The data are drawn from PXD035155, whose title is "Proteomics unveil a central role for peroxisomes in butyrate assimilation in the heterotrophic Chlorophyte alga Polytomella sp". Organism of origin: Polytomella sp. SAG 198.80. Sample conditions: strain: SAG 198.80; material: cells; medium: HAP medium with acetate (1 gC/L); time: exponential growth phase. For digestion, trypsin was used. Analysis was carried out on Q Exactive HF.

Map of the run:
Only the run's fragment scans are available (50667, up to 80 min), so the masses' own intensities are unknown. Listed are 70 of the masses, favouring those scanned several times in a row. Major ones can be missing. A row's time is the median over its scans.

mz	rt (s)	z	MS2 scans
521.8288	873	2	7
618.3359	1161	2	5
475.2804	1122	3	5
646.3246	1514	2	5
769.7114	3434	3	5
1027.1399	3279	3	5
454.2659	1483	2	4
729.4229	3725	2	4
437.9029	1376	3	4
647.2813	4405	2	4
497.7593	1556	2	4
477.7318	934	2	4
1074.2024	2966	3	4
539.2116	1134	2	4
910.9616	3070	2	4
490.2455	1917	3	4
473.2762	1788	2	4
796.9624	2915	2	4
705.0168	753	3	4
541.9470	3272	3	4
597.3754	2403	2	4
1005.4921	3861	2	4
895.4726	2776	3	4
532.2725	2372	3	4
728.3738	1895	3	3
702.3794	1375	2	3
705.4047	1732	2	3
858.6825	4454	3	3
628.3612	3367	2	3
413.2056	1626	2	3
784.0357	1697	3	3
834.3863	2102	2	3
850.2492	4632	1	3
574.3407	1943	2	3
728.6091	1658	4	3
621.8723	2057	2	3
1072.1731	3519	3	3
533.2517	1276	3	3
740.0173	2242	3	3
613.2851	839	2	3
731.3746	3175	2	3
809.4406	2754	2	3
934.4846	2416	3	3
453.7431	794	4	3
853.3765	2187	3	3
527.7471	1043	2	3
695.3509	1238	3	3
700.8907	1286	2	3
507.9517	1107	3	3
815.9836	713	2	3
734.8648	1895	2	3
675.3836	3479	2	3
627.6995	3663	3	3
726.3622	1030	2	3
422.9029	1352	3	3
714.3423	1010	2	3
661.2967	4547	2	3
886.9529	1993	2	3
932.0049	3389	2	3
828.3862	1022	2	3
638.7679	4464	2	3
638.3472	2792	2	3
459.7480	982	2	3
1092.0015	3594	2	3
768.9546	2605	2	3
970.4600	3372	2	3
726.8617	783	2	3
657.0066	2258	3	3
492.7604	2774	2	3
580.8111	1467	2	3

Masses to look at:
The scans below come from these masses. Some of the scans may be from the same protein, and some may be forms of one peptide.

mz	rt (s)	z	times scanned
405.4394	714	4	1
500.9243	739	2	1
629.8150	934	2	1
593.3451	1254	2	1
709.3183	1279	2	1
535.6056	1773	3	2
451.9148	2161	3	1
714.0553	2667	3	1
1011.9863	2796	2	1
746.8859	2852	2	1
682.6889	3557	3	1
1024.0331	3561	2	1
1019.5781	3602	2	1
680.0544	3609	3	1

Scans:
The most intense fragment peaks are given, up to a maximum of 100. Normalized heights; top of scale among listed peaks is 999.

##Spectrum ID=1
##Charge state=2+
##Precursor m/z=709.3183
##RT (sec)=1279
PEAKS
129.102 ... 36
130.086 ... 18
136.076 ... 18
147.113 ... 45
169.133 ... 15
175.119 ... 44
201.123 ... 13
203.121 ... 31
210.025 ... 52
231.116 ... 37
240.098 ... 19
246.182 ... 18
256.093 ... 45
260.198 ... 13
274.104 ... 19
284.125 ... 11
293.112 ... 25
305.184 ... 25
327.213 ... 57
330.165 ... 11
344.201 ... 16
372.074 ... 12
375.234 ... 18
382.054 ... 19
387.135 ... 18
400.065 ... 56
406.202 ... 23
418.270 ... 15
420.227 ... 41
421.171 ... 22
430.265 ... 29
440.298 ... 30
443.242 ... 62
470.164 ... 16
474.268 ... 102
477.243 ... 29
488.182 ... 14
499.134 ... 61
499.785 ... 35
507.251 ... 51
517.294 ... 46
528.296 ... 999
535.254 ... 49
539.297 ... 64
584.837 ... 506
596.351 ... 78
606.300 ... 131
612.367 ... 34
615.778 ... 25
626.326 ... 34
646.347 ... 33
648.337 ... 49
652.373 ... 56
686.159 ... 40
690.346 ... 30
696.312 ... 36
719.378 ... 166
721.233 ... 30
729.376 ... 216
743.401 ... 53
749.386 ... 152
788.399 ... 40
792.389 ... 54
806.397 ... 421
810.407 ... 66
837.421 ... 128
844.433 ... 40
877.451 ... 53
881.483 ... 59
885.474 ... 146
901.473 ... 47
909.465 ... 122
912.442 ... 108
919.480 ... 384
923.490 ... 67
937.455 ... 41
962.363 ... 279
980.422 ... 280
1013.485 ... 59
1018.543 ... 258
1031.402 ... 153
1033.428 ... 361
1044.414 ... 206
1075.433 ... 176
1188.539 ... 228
Fragment annotation: 147.113 -> y_1+ +K, 260.198 -> y_2+ +L, 420.227 -> y_3+ +C[+57.0215], 535.254 -> y_4+ +D, 648.337 -> y_5+ +I, 749.386 -> y_6+ +T, 912.442 -> y_7+ +Y, 507.251 -> y_8++ +T, 129.102 -> y_1-H2O+, 130.086 -> y_1-NH3+, 240.098 -> b_2-H2O+, 387.135 -> b_3-H2O+, 488.182 -> b_4-H2O+, 136.076 -> Imm-Y
Sequence: EQM[+15.9949]TYTIDC[+57.0215]LK, probability 90%

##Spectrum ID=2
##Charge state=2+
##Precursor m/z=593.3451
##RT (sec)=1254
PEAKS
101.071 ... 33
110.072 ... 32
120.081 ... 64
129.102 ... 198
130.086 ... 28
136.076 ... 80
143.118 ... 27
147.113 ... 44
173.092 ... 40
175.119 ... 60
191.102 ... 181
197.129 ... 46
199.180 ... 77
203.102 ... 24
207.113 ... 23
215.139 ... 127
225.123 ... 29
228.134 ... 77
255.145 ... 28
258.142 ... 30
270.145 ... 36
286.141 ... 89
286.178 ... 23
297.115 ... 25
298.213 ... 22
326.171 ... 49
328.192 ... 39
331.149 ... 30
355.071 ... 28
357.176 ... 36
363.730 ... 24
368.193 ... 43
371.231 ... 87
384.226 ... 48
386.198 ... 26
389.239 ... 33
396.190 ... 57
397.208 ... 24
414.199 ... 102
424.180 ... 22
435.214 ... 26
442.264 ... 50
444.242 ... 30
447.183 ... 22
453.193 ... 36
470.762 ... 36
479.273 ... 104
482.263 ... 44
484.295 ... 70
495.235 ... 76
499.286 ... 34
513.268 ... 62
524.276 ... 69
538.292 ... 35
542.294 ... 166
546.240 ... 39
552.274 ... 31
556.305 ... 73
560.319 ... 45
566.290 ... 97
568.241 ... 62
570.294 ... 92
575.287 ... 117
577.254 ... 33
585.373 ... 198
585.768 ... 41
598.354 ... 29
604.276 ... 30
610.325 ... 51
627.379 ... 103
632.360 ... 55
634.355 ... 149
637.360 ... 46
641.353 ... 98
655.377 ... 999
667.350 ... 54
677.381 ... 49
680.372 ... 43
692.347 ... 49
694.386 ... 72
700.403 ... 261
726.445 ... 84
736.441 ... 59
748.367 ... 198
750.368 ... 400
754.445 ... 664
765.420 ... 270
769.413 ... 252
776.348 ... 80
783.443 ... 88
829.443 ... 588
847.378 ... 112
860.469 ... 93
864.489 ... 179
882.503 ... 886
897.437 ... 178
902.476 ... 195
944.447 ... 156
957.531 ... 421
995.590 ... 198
Fragment annotation: 191.102 -> y_2+ +TA, 371.231 -> b_3+ +IKE, 442.264 -> b_4+ +A, 499.286 -> b_5+ +G, 556.305 -> b_6+ +G, 655.377 -> b_7+ +V, 328.192 -> b_7++, 754.445 -> b_8+ +V, 882.503 -> b_9+ +Q, 995.590 -> b_10+ +L, 173.092 -> y_2-H2O+, 286.178 -> y_3-H2O+, 482.263 -> b_5-NH3+, 270.145 -> b_6-NH3++, 637.360 -> b_7-H2O+, 736.441 -> b_8-H2O+, 864.489 -> b_9-H2O+, 627.379 -> a_7+, 726.445 -> a_8+, 384.226 -> GVVQ internal, 101.071 -> Imm-Q
Sequence: IKEAGGVVQLTA, probability 99%

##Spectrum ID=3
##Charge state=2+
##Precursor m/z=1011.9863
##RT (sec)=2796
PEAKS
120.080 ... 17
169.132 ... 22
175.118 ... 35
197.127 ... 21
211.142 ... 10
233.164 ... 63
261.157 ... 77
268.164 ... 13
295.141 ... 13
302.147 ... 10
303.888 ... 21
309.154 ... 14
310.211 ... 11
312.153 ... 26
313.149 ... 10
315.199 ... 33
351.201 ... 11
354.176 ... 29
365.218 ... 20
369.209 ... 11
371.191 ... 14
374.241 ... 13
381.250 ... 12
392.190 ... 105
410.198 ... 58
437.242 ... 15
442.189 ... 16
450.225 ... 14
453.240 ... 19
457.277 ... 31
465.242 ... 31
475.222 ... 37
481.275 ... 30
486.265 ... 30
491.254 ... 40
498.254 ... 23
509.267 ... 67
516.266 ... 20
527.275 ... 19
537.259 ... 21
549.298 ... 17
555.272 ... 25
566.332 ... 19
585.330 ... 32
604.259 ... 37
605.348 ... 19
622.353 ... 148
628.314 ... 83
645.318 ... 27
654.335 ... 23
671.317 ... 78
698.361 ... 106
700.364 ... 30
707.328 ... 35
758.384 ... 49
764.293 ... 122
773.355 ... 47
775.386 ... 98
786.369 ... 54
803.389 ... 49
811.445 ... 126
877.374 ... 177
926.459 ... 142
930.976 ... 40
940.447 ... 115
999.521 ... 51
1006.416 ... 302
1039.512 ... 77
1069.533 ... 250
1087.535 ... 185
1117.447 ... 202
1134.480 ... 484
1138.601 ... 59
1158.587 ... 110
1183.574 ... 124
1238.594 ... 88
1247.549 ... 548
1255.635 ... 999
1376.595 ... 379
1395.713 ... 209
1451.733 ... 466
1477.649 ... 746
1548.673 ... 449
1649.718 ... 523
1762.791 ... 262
Fragment annotation: 175.118 -> y_1+ +R, 475.222 -> y_4+ +NAD, 604.259 -> y_5+ +E, 764.293 -> y_6+ +C[+57.0215], 877.374 -> y_7+ +L, 1006.416 -> y_8+ +E, 1134.480 -> y_9+ +Q, 1247.549 -> y_10+ +I, 1376.595 -> y_11+ +E, 1477.649 -> y_12+ +T, 1548.673 -> y_13+ +A, 1649.718 -> y_14+ +T, 1762.791 -> y_15+ +L, 261.157 -> b_2+ +FI, 374.241 -> b_3+ +L, 1117.447 -> y_9-NH3+, 457.277 -> b_4-H2O+, 233.164 -> a_2+, 371.191 -> EIQ internal, 120.080 -> Imm-F
Sequence: FILTATEIQELC[+57.0215]ENADR, probability 99%

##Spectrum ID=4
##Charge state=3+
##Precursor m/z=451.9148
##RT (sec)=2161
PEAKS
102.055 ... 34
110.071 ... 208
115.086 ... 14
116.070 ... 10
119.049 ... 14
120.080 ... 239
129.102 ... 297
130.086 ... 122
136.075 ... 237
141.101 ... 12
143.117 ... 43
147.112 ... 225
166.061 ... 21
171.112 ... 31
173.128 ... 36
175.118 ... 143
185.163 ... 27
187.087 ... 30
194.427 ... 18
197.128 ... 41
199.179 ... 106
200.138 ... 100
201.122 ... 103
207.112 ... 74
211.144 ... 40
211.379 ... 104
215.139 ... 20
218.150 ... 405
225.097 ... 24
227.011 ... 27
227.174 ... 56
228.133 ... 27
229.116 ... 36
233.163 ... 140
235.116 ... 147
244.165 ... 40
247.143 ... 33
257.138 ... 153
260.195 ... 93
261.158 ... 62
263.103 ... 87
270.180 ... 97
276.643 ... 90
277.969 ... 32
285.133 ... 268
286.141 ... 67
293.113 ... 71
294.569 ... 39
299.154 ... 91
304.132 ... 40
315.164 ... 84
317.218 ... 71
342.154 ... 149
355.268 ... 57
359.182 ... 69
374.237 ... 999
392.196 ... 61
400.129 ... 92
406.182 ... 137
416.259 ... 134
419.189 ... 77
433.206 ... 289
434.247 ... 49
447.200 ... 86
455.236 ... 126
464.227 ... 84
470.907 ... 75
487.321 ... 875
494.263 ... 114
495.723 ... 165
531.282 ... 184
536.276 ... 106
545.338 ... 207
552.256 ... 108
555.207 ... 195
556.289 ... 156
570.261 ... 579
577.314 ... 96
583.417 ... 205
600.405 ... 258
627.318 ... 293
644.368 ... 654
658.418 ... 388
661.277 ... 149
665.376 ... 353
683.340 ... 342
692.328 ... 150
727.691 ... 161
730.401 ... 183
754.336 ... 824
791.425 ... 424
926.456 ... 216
Fragment annotation: 147.112 -> y_1+ +K, 218.150 -> y_2+ +A, 317.218 -> y_3+ +V, 374.237 -> y_4+ +G, 487.321 -> y_5+ +L, 244.165 -> y_5++, 600.405 -> y_6+ +I, 200.138 -> b_2+ +AK, 315.164 -> b_3+ +D, 754.336 -> b_6+ +FYE, 129.102 -> y_1-H2O+, 130.086 -> y_1-NH3+, 201.122 -> y_2-NH3+, 228.133 -> GVA internal, 270.180 -> LGV internal, 555.207 -> DFYE internal, 102.055 -> Imm-E, 120.080 -> Imm-F, 136.075 -> Imm-Y
Sequence: AKDFYEILGVAK, probability 99%

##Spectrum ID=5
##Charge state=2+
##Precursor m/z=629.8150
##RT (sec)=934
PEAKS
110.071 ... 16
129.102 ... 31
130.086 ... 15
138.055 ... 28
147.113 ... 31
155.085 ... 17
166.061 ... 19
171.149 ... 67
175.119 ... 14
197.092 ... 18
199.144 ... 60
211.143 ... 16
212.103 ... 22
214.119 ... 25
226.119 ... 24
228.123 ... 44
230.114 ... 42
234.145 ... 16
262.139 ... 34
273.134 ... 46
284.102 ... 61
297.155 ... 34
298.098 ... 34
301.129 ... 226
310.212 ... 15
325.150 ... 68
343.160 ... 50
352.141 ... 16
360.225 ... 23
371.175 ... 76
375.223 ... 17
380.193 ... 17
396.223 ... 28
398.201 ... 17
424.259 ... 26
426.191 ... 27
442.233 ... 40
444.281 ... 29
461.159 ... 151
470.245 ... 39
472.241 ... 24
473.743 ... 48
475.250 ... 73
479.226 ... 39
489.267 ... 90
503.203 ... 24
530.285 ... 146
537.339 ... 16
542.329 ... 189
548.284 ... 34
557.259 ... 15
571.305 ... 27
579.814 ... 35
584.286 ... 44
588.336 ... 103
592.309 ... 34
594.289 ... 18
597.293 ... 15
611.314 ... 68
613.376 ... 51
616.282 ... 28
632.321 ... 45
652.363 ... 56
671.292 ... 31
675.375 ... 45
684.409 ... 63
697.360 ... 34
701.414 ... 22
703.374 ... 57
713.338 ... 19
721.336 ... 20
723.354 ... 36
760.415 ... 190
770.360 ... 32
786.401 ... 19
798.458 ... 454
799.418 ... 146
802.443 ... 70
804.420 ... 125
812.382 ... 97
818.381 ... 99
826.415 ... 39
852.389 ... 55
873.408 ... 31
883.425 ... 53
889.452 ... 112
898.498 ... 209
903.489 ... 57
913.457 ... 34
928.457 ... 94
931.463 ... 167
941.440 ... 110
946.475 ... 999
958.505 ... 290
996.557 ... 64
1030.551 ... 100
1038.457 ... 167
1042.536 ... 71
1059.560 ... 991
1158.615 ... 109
Fragment annotation: 147.113 -> y_1+ +K, 262.139 -> y_2+ +D, 375.223 -> y_3+ +L, 489.267 -> y_4+ +N, 588.336 -> y_5+ +V, 701.414 -> y_6+ +I, 958.505 -> y_8+ +C[+57.0215]P, 548.284 -> y_9++ +H, 301.129 -> b_2+ +YH, 461.159 -> b_3+ +C[+57.0215], 671.292 -> b_5+ +PI, 770.360 -> b_6+ +V, 129.102 -> y_1-H2O+, 130.086 -> y_1-NH3+, 472.241 -> y_4-NH3+, 571.305 -> y_5-NH3+, 273.134 -> a_2+, 310.212 -> PIV internal, 343.160 -> NLD internal, 371.175 -> C[+57.0215]PI internal, 470.245 -> C[+57.0215]PIV internal, 537.339 -> PIVNL internal, 652.363 -> PIVNLD internal, 110.071 -> Imm-H
Sequence: YHC[+57.0215]PIVNLDK, probability 99%

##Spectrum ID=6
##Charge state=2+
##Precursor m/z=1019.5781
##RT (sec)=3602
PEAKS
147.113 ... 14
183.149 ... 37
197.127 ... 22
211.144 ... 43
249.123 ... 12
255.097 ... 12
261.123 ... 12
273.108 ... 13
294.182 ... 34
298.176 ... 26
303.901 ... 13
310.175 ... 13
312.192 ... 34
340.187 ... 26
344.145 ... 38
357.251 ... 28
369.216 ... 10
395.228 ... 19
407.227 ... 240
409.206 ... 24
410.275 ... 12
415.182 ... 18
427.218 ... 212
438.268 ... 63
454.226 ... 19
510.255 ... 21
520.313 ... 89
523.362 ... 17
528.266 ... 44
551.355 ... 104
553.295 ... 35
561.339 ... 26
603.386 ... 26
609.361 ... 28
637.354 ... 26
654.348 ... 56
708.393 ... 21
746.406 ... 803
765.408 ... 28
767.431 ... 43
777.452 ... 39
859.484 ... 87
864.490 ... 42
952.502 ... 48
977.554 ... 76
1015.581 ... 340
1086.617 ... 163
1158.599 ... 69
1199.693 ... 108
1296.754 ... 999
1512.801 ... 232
Fragment annotation: 147.113 -> y_1+ +K, 310.175 -> y_2+ +Y, 407.227 -> y_3+ +P, 520.313 -> y_4+ +L, 746.406 -> y_6+ +PE, 859.484 -> y_7+ +I, 1015.581 -> y_9+ +GV, 1086.617 -> y_10+ +A, 1199.693 -> y_11+ +L, 1296.754 -> y_12+ +P, 197.127 -> b_2-H2O+, 298.176 -> b_3-H2O+, 395.228 -> b_4-H2O+, 609.361 -> b_6-H2O+, 183.149 -> PL-CO internal, 211.144 -> PL internal, 261.123 -> PY internal, 294.182 -> TPL-H2O internal, 312.192 -> TPL internal, 340.187 -> IPE internal, 427.218 -> PLTD internal, 438.268 -> PLAGV internal, 551.355 -> PLAGVI internal, 637.354 -> PLTDPL internal
Sequence: ITTPLTDPLAGVIPELPYK, probability 99%

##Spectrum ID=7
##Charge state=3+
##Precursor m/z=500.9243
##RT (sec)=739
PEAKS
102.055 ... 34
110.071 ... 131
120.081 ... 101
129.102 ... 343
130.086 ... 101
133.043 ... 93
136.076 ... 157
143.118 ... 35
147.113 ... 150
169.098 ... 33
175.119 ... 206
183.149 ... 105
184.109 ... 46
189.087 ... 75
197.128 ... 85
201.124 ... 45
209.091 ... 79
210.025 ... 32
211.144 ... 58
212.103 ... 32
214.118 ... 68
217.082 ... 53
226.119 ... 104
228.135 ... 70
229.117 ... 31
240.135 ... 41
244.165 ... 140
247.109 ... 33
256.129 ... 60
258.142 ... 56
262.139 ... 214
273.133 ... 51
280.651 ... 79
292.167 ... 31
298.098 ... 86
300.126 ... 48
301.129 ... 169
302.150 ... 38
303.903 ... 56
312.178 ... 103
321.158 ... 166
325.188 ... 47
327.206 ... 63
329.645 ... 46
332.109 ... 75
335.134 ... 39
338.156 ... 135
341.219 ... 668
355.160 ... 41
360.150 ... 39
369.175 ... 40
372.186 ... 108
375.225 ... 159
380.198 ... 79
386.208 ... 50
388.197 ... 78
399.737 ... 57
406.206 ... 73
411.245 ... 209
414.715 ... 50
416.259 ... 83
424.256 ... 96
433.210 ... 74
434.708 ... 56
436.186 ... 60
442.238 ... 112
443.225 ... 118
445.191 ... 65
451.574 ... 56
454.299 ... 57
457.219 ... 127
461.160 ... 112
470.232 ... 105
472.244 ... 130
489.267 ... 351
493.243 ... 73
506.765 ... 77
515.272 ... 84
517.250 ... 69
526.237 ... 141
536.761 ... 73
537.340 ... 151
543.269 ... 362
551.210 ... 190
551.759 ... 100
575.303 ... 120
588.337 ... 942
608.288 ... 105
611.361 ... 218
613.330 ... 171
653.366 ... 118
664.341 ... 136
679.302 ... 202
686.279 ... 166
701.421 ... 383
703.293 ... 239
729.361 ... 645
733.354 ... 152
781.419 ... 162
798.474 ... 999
Relative to scan 5, this peptide measures about 242.14 Da heavier. Shared peaks include scan 5's y_1+, y_2+, y_3+, y_4+, y_5+ and y_6+. Shifted by that mass: that scan's b_2+ to 543.269 (b_4+ here), b_3+ to 703.293 (b_5+ here).
Fragment annotation: 147.113 -> y_1+ +K, 262.139 -> y_2+ +D, 375.225 -> y_3+ +L, 489.267 -> y_4+ +N, 588.337 -> y_5+ +V, 701.421 -> y_6+ +I, 798.474 -> y_7+ +P, 399.737 -> y_7++, 406.206 -> b_3+ +NKY, 543.269 -> b_4+ +H, 703.293 -> b_5+ +C[+57.0215], 457.219 -> b_7++ +PI, 129.102 -> y_1-H2O+, 130.086 -> y_1-NH3+, 472.244 -> y_4-NH3+, 226.119 -> b_2-NH3+, 388.197 -> b_3-H2O+, 526.237 -> b_4-NH3+, 686.279 -> b_5-NH3+, 515.272 -> a_4+, 424.256 -> PIVN internal, 461.160 -> YHC[+57.0215] internal, 537.340 -> PIVNL internal, 110.071 -> Imm-H, 133.043 -> Imm-C(cam), 136.076 -> Imm-Y
Sequence: NKYHC[+57.0215]PIVNLDK, probability 99%

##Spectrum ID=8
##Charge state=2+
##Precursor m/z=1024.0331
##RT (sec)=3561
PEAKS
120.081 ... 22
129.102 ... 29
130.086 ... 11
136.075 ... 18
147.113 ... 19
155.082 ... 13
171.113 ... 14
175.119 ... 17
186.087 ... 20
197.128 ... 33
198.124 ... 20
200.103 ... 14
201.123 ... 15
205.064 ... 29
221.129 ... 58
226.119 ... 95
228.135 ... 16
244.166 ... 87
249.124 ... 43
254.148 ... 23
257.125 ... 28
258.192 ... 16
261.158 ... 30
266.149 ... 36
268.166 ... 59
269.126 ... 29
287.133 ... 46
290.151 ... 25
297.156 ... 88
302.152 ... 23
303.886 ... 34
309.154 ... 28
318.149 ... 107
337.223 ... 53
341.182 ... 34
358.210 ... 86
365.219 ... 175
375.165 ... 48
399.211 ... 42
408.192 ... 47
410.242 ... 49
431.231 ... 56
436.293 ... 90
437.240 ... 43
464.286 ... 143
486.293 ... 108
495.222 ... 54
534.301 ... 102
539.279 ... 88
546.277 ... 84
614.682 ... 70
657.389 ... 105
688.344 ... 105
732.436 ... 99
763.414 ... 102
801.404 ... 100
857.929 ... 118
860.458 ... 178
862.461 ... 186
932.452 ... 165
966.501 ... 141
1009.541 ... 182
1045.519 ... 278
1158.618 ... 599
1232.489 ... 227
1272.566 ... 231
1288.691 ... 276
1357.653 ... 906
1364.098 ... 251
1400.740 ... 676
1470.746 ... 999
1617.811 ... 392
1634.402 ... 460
Fragment annotation: 147.113 -> y_1+ +K, 244.166 -> y_2+ +P, 358.210 -> y_3+ +N, 657.389 -> y_6+ +SVL, 932.452 -> y_8+ +C[+57.0215]D, 1045.519 -> y_9+ +L, 1158.618 -> y_10+ +I, 1400.740 -> y_12+ +LE, 249.124 -> b_2+ +TF, 129.102 -> y_1-H2O+, 130.086 -> y_1-NH3+, 341.182 -> y_3-NH3+, 221.129 -> a_2+, 297.156 -> PQA internal, 410.242 -> PQAL internal, 539.279 -> PQALE internal, 120.081 -> Imm-F
Sequence: TFTPQALEILC[+57.0215]DSVLNPK with an M+1 precursor, probability 98%

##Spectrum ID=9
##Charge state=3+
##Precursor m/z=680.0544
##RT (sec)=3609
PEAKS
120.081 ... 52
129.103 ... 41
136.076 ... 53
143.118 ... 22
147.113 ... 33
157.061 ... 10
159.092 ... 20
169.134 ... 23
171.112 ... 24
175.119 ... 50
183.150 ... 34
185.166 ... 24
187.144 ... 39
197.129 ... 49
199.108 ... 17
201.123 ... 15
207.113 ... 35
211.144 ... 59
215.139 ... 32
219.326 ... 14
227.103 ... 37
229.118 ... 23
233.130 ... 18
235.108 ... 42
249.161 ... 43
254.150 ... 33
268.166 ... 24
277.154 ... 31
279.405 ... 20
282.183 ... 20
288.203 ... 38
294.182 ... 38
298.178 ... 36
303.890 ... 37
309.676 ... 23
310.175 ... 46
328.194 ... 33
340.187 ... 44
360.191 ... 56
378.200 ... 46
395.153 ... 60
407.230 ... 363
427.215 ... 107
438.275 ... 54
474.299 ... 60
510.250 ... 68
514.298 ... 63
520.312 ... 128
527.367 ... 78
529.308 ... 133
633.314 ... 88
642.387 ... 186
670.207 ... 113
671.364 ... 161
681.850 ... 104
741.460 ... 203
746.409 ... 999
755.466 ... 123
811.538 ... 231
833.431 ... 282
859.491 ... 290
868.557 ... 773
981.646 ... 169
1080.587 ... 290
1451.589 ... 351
Same neutral mass as scan 6, in a different charge state and at about the same time. The peaks in common include that scan's y_1+, y_2+, y_3+, y_4+, y_6+ and y_7+.
Fragment annotation: 147.113 -> y_1+ +K, 310.175 -> y_2+ +Y, 407.230 -> y_3+ +P, 520.312 -> y_4+ +L, 746.409 -> y_6+ +PE, 859.491 -> y_7+ +I, 215.139 -> b_2+ +IT, 1080.587 -> b_11+, 129.103 -> y_1-H2O+, 197.129 -> b_2-H2O+, 298.178 -> b_3-H2O+, 187.144 -> a_2+, 282.183 -> PLA internal, 340.187 -> IPE internal, 136.076 -> Imm-Y
Sequence: ITTPLTDPLAGVIPELPYK, probability 90%

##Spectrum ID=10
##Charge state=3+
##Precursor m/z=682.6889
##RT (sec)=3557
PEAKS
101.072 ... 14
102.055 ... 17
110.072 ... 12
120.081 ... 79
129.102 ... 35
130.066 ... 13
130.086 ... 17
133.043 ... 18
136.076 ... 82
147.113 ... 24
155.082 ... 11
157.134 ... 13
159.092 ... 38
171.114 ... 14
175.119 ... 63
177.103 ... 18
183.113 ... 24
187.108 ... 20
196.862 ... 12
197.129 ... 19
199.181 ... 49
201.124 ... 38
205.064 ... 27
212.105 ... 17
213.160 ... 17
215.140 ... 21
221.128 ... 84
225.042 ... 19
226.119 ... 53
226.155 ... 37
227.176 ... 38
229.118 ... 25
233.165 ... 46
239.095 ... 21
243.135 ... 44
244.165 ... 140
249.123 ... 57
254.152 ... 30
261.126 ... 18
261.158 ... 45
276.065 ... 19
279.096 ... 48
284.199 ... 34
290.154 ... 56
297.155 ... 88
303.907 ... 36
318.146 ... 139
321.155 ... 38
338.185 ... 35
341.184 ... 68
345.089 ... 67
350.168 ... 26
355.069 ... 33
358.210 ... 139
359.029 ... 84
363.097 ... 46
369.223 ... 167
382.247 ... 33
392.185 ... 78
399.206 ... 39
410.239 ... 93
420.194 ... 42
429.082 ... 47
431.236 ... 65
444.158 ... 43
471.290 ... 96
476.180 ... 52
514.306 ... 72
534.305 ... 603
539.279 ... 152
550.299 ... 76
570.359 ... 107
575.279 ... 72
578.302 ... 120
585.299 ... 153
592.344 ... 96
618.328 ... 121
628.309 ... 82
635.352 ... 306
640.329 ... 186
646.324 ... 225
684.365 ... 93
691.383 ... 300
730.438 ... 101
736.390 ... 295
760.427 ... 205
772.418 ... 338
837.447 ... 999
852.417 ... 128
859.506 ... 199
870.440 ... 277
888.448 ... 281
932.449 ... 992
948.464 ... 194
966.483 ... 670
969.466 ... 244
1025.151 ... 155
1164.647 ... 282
Fragment annotation: 147.113 -> y_1+ +K, 244.165 -> y_2+ +P, 358.210 -> y_3+ +N, 471.290 -> y_4+ +L, 570.359 -> y_5+ +V, 772.418 -> y_7+ +DS, 932.449 -> y_8+ +C[+57.0215], 736.390 -> y_13++, 249.123 -> b_2+ +TF, 350.168 -> b_3+ +T, 575.279 -> b_5+ +PQ, 646.324 -> b_6+ +A, 888.448 -> b_8+ +LE, 129.102 -> y_1-H2O+, 130.086 -> y_1-NH3+, 226.155 -> y_2-H2O+, 341.184 -> y_3-NH3+, 628.309 -> b_6-H2O+, 870.440 -> b_8-H2O+, 221.128 -> a_2+, 618.328 -> a_6+, 297.155 -> PQA internal, 345.089 -> C[+57.0215]DS-H2O internal, 363.097 -> C[+57.0215]DS internal, 410.239 -> PQAL internal, 476.180 -> LC[+57.0215]DS internal, 539.279 -> PQALE internal, 101.072 -> Imm-Q, 102.055 -> Imm-E, 120.081 -> Imm-F, 133.043 -> Imm-C(cam)
Sequence: TFTPQALEILC[+57.0215]DSVLNPK, probability 99%
Probably co-isolated: M[+15.9949]GLLFIYDLETTTPVYR, charge 3, m/z 683.35; its peaks: 175.119 -> y_1+, 205.064 -> b_2+, 318.146 -> b_3+, 534.305 -> y_4+, 578.302 -> b_5+, 635.352 -> y_5+, 691.383 -> b_6+, 837.447 -> y_7+, 966.483 -> y_8+

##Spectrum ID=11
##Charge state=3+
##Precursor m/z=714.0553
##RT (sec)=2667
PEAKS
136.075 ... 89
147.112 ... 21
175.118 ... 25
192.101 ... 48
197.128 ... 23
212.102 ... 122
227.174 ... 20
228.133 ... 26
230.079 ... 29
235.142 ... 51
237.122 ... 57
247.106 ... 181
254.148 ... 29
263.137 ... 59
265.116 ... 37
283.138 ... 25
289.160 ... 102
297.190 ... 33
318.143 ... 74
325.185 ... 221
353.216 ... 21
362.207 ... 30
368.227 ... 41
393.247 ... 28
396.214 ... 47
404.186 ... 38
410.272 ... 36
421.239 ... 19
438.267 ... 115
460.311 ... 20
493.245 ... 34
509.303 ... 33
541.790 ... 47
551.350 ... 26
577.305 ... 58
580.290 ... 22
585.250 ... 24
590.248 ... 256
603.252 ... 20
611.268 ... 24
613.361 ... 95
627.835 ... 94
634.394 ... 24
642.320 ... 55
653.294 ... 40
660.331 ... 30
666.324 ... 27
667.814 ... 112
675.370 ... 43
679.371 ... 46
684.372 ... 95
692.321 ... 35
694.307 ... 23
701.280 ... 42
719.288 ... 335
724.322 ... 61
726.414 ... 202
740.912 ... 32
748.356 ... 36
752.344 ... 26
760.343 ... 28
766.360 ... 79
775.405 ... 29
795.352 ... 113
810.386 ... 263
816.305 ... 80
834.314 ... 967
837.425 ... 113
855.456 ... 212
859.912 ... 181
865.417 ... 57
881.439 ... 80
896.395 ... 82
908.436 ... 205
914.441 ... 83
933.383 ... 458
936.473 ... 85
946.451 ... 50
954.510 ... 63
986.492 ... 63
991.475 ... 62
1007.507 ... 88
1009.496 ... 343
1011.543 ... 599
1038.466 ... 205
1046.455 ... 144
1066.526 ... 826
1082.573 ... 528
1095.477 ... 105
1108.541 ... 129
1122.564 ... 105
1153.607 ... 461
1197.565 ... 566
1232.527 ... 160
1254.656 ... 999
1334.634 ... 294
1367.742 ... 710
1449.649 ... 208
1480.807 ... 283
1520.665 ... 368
Fragment annotation: 147.112 -> y_1+ +K, 460.311 -> y_4+ +TLV, 726.414 -> y_6+ +HE, 855.456 -> y_7+ +E, 954.510 -> y_8+ +V, 1011.543 -> y_9+ +G, 1082.573 -> y_10+ +A, 541.790 -> y_10++, 1153.607 -> y_11+ +A, 577.305 -> y_11++, 1254.656 -> y_12+ +T, 627.835 -> y_12++, 1367.742 -> y_13+ +L, 684.372 -> y_13++, 1480.807 -> y_14+ +I, 740.912 -> y_14++, 265.116 -> b_2+ +YT, 660.331 -> b_6+, 837.425 -> y_7-H2O+, 675.370 -> y_13-H2O++, 247.106 -> b_2-H2O+, 318.143 -> b_3-H2O+, 642.320 -> b_6-H2O+, 237.122 -> a_2+, 228.133 -> AGV internal, 283.138 -> APN internal, 325.185 -> PNI internal, 438.267 -> PNII internal, 551.350 -> PNIIL internal, 136.075 -> Imm-Y
Sequence: YTAPNIILTAAGVEHETLVK, probability 99%
Probably co-isolated: YVVMSTDLGELVDEGEDNR, charge 3, m/z 714.32; its peaks: 175.118 -> y_1+, 263.137 -> b_2+, 289.160 -> y_2+, 362.207 -> b_3+, 404.186 -> y_3+, 493.245 -> b_4+, 590.248 -> y_5+, 719.288 -> y_6+, 834.314 -> y_7+, 933.383 -> y_8+, 1232.527 -> y_11+

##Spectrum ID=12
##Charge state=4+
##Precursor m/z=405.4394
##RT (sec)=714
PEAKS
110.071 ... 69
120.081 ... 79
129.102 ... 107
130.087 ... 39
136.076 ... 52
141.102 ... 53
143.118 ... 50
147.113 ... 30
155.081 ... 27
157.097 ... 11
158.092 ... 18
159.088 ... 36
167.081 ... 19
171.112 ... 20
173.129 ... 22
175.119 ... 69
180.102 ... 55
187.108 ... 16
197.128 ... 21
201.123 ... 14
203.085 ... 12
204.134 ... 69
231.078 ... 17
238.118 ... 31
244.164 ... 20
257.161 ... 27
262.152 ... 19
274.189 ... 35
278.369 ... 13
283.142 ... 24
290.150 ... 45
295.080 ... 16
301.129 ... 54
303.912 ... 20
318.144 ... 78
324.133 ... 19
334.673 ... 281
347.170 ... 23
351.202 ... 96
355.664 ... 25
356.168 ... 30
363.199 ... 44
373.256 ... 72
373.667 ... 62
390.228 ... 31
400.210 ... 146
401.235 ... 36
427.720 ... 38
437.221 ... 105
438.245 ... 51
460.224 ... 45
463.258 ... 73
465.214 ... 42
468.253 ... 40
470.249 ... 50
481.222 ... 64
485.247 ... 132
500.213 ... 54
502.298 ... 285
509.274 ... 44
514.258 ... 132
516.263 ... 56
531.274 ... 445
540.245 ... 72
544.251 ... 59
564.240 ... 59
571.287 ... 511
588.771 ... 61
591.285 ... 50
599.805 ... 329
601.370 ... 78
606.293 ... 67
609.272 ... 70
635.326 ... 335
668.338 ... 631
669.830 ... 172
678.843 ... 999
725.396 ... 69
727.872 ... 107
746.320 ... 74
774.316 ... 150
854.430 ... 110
Fragment annotation: 147.113 -> y_1+ +K, 204.134 -> y_2+ +G, 351.202 -> y_3+ +F, 571.287 -> y_5+ +GY, 668.338 -> y_6+ +P, 334.673 -> y_6++, 606.293 -> y_10++, 129.102 -> y_1-H2O+, 130.087 -> y_1-NH3+, 187.108 -> y_2-NH3+, 197.128 -> b_2-CH4SO+, 318.144 -> PGY internal, 465.214 -> PGYF internal, 544.251 -> DKYH internal, 110.071 -> Imm-H, 120.081 -> Imm-F, 136.076 -> Imm-Y
Sequence: IM[+15.9949]M[+15.9949]DKYHPGYFGK, probability 99%

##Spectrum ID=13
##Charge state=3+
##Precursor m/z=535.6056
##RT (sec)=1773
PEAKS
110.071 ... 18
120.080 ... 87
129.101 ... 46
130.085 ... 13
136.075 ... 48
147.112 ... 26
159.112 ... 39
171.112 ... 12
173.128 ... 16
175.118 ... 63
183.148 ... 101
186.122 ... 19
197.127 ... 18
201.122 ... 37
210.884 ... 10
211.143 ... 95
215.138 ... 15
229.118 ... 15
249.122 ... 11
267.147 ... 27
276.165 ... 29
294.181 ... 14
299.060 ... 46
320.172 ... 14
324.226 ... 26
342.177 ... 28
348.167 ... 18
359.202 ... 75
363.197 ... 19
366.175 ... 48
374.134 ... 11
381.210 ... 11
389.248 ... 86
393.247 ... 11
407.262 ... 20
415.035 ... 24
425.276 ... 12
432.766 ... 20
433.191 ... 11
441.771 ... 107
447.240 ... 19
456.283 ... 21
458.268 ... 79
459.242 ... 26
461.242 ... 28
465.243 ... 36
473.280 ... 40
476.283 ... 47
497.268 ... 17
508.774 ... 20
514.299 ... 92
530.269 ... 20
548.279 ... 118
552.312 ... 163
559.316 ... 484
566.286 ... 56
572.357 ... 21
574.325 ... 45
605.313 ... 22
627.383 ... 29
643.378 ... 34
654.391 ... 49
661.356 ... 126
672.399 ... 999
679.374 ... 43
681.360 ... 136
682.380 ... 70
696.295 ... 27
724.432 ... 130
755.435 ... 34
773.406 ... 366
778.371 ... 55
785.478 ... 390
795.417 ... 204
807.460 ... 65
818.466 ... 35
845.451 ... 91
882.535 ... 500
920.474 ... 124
Fragment annotation: 175.118 -> y_1+ +R, 276.165 -> y_2+ +T, 389.248 -> y_3+ +I, 552.312 -> y_4+ +Y, 681.360 -> y_5+ +E, 229.118 -> b_2+ +EV, 366.175 -> b_3+ +H, 465.243 -> b_4+ +V, 566.286 -> b_5+ +T, 679.374 -> b_6+ +L, 186.122 -> y_3-H2O++, 778.371 -> y_6-NH3+, 348.167 -> b_3-H2O+, 548.279 -> b_5-H2O+, 661.356 -> b_6-H2O+, 201.122 -> a_2+, 110.071 -> Imm-H, 136.075 -> Imm-Y
Sequence: EVHVTLMNEYITR, probability 99%

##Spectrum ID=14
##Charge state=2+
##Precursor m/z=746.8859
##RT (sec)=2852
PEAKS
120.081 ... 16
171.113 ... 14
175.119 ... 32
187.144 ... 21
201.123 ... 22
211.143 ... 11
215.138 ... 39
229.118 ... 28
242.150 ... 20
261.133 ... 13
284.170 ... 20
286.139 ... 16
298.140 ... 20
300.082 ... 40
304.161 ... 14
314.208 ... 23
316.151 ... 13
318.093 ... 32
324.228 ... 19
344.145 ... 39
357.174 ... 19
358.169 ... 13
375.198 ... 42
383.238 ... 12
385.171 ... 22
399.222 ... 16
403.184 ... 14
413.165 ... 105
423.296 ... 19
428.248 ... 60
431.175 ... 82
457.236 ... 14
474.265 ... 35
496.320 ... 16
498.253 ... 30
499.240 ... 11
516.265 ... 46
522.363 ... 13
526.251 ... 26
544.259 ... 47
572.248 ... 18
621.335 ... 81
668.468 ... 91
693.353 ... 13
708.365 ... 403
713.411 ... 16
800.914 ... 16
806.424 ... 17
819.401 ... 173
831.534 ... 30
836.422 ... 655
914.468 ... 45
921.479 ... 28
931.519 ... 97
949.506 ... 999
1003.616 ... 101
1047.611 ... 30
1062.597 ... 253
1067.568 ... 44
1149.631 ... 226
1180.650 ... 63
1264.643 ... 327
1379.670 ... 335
Fragment annotation: 175.119 -> y_1+ +R, 304.161 -> y_2+ +E, 375.198 -> y_3+ +A, 474.265 -> y_4+ +V, 621.335 -> y_5+ +F, 708.365 -> y_6+ +S, 836.422 -> y_7+ +Q, 949.506 -> y_8+ +L, 1062.597 -> y_9+ +L, 1149.631 -> y_10+ +S, 1264.643 -> y_11+ +D, 1379.670 -> y_12+ +D, 229.118 -> b_2+ +ID, 344.145 -> b_3+ +D, 431.175 -> b_4+ +S, 544.259 -> b_5+ +L, 358.169 -> y_3-NH3+, 457.236 -> y_4-NH3+, 819.401 -> y_7-NH3+, 413.165 -> b_4-H2O+, 526.251 -> b_5-H2O+, 201.123 -> a_2+, 316.151 -> a_3+, 403.184 -> a_4+, 516.265 -> a_5+, 171.113 -> VA internal, 242.150 -> LQ internal, 300.082 -> DDS-H2O internal, 314.208 -> SLL internal, 318.093 -> DDS internal, 120.081 -> Imm-F
Sequence: IDDSLLQSFVAER, probability 99%

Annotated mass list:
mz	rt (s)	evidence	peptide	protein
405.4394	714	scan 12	IM[+15.9949]M[+15.9949]DKYHPGYFGK	Large ribosomal subunit protein uL15/eL18 domain-containing protein (A0A7S0VG48)
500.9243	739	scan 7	NKYHC[+57.0215]PIVNLDK	Large ribosomal subunit protein uL15/eL18 domain-containing protein (A0A7S0VG48)
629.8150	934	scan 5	YHC[+57.0215]PIVNLDK	Large ribosomal subunit protein uL15/eL18 domain-containing protein (A0A7S0VG48)
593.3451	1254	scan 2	IKEAGGVVQLTA	Large ribosomal subunit protein uL15/eL18 domain-containing protein (A0A7S0VG48)
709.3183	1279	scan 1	EQM[+15.9949]TYTIDC[+57.0215]LK	Mitochondrial-processing peptidase subunit alpha (A0A7S0UQ24)
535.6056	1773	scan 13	EVHVTLMNEYITR	Mitochondrial-processing peptidase subunit alpha (A0A7S0UQ24)
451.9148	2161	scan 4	AKDFYEILGVAK	J domain-containing protein (A0A7S0UVL7)
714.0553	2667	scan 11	YTAPNIILTAAGVEHETLVK	Mitochondrial-processing peptidase subunit alpha (A0A7S0UQ24)
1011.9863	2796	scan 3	FILTATEIQELC[+57.0215]ENADR	Serine/threonine-protein phosphatase (A0A7S0V3D6)
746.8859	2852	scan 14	IDDSLLQSFVAER	Mitochondrial-processing peptidase subunit alpha (A0A7S0UQ24)
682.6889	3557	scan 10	TFTPQALEILC[+57.0215]DSVLNPK	Mitochondrial-processing peptidase subunit alpha (A0A7S0UQ24)
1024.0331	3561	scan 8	TFTPQALEILC[+57.0215]DSVLNPK with an M+1 precursor	Mitochondrial-processing peptidase subunit alpha (A0A7S0UQ24)
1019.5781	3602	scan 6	ITTPLTDPLAGVIPELPYK	Mitochondrial-processing peptidase subunit alpha (A0A7S0UQ24)
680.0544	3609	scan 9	ITTPLTDPLAGVIPELPYK	Mitochondrial-processing peptidase subunit alpha (A0A7S0UQ24)

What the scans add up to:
- Scans 1, 6, 8, 9, 10, 11, 13 and 14: 6 peptides of Mitochondrial-processing peptidase subunit alpha (PPAR00522_LOCUS2556, A0A7S0UQ24, Polytomella parva). These scans cover residues 41-59, 146-174, 195-207 and 228-260 of its 493 residues.
- Scans 2, 5, 7 and 12: 4 peptides of Large ribosomal subunit protein uL15/eL18 domain-containing protein (PPAR00522_LOCUS15664, A0A7S0VG48, Polytomella parva). These scans cover residues 48-60, 71-82 and 141-152 of its 152 residues.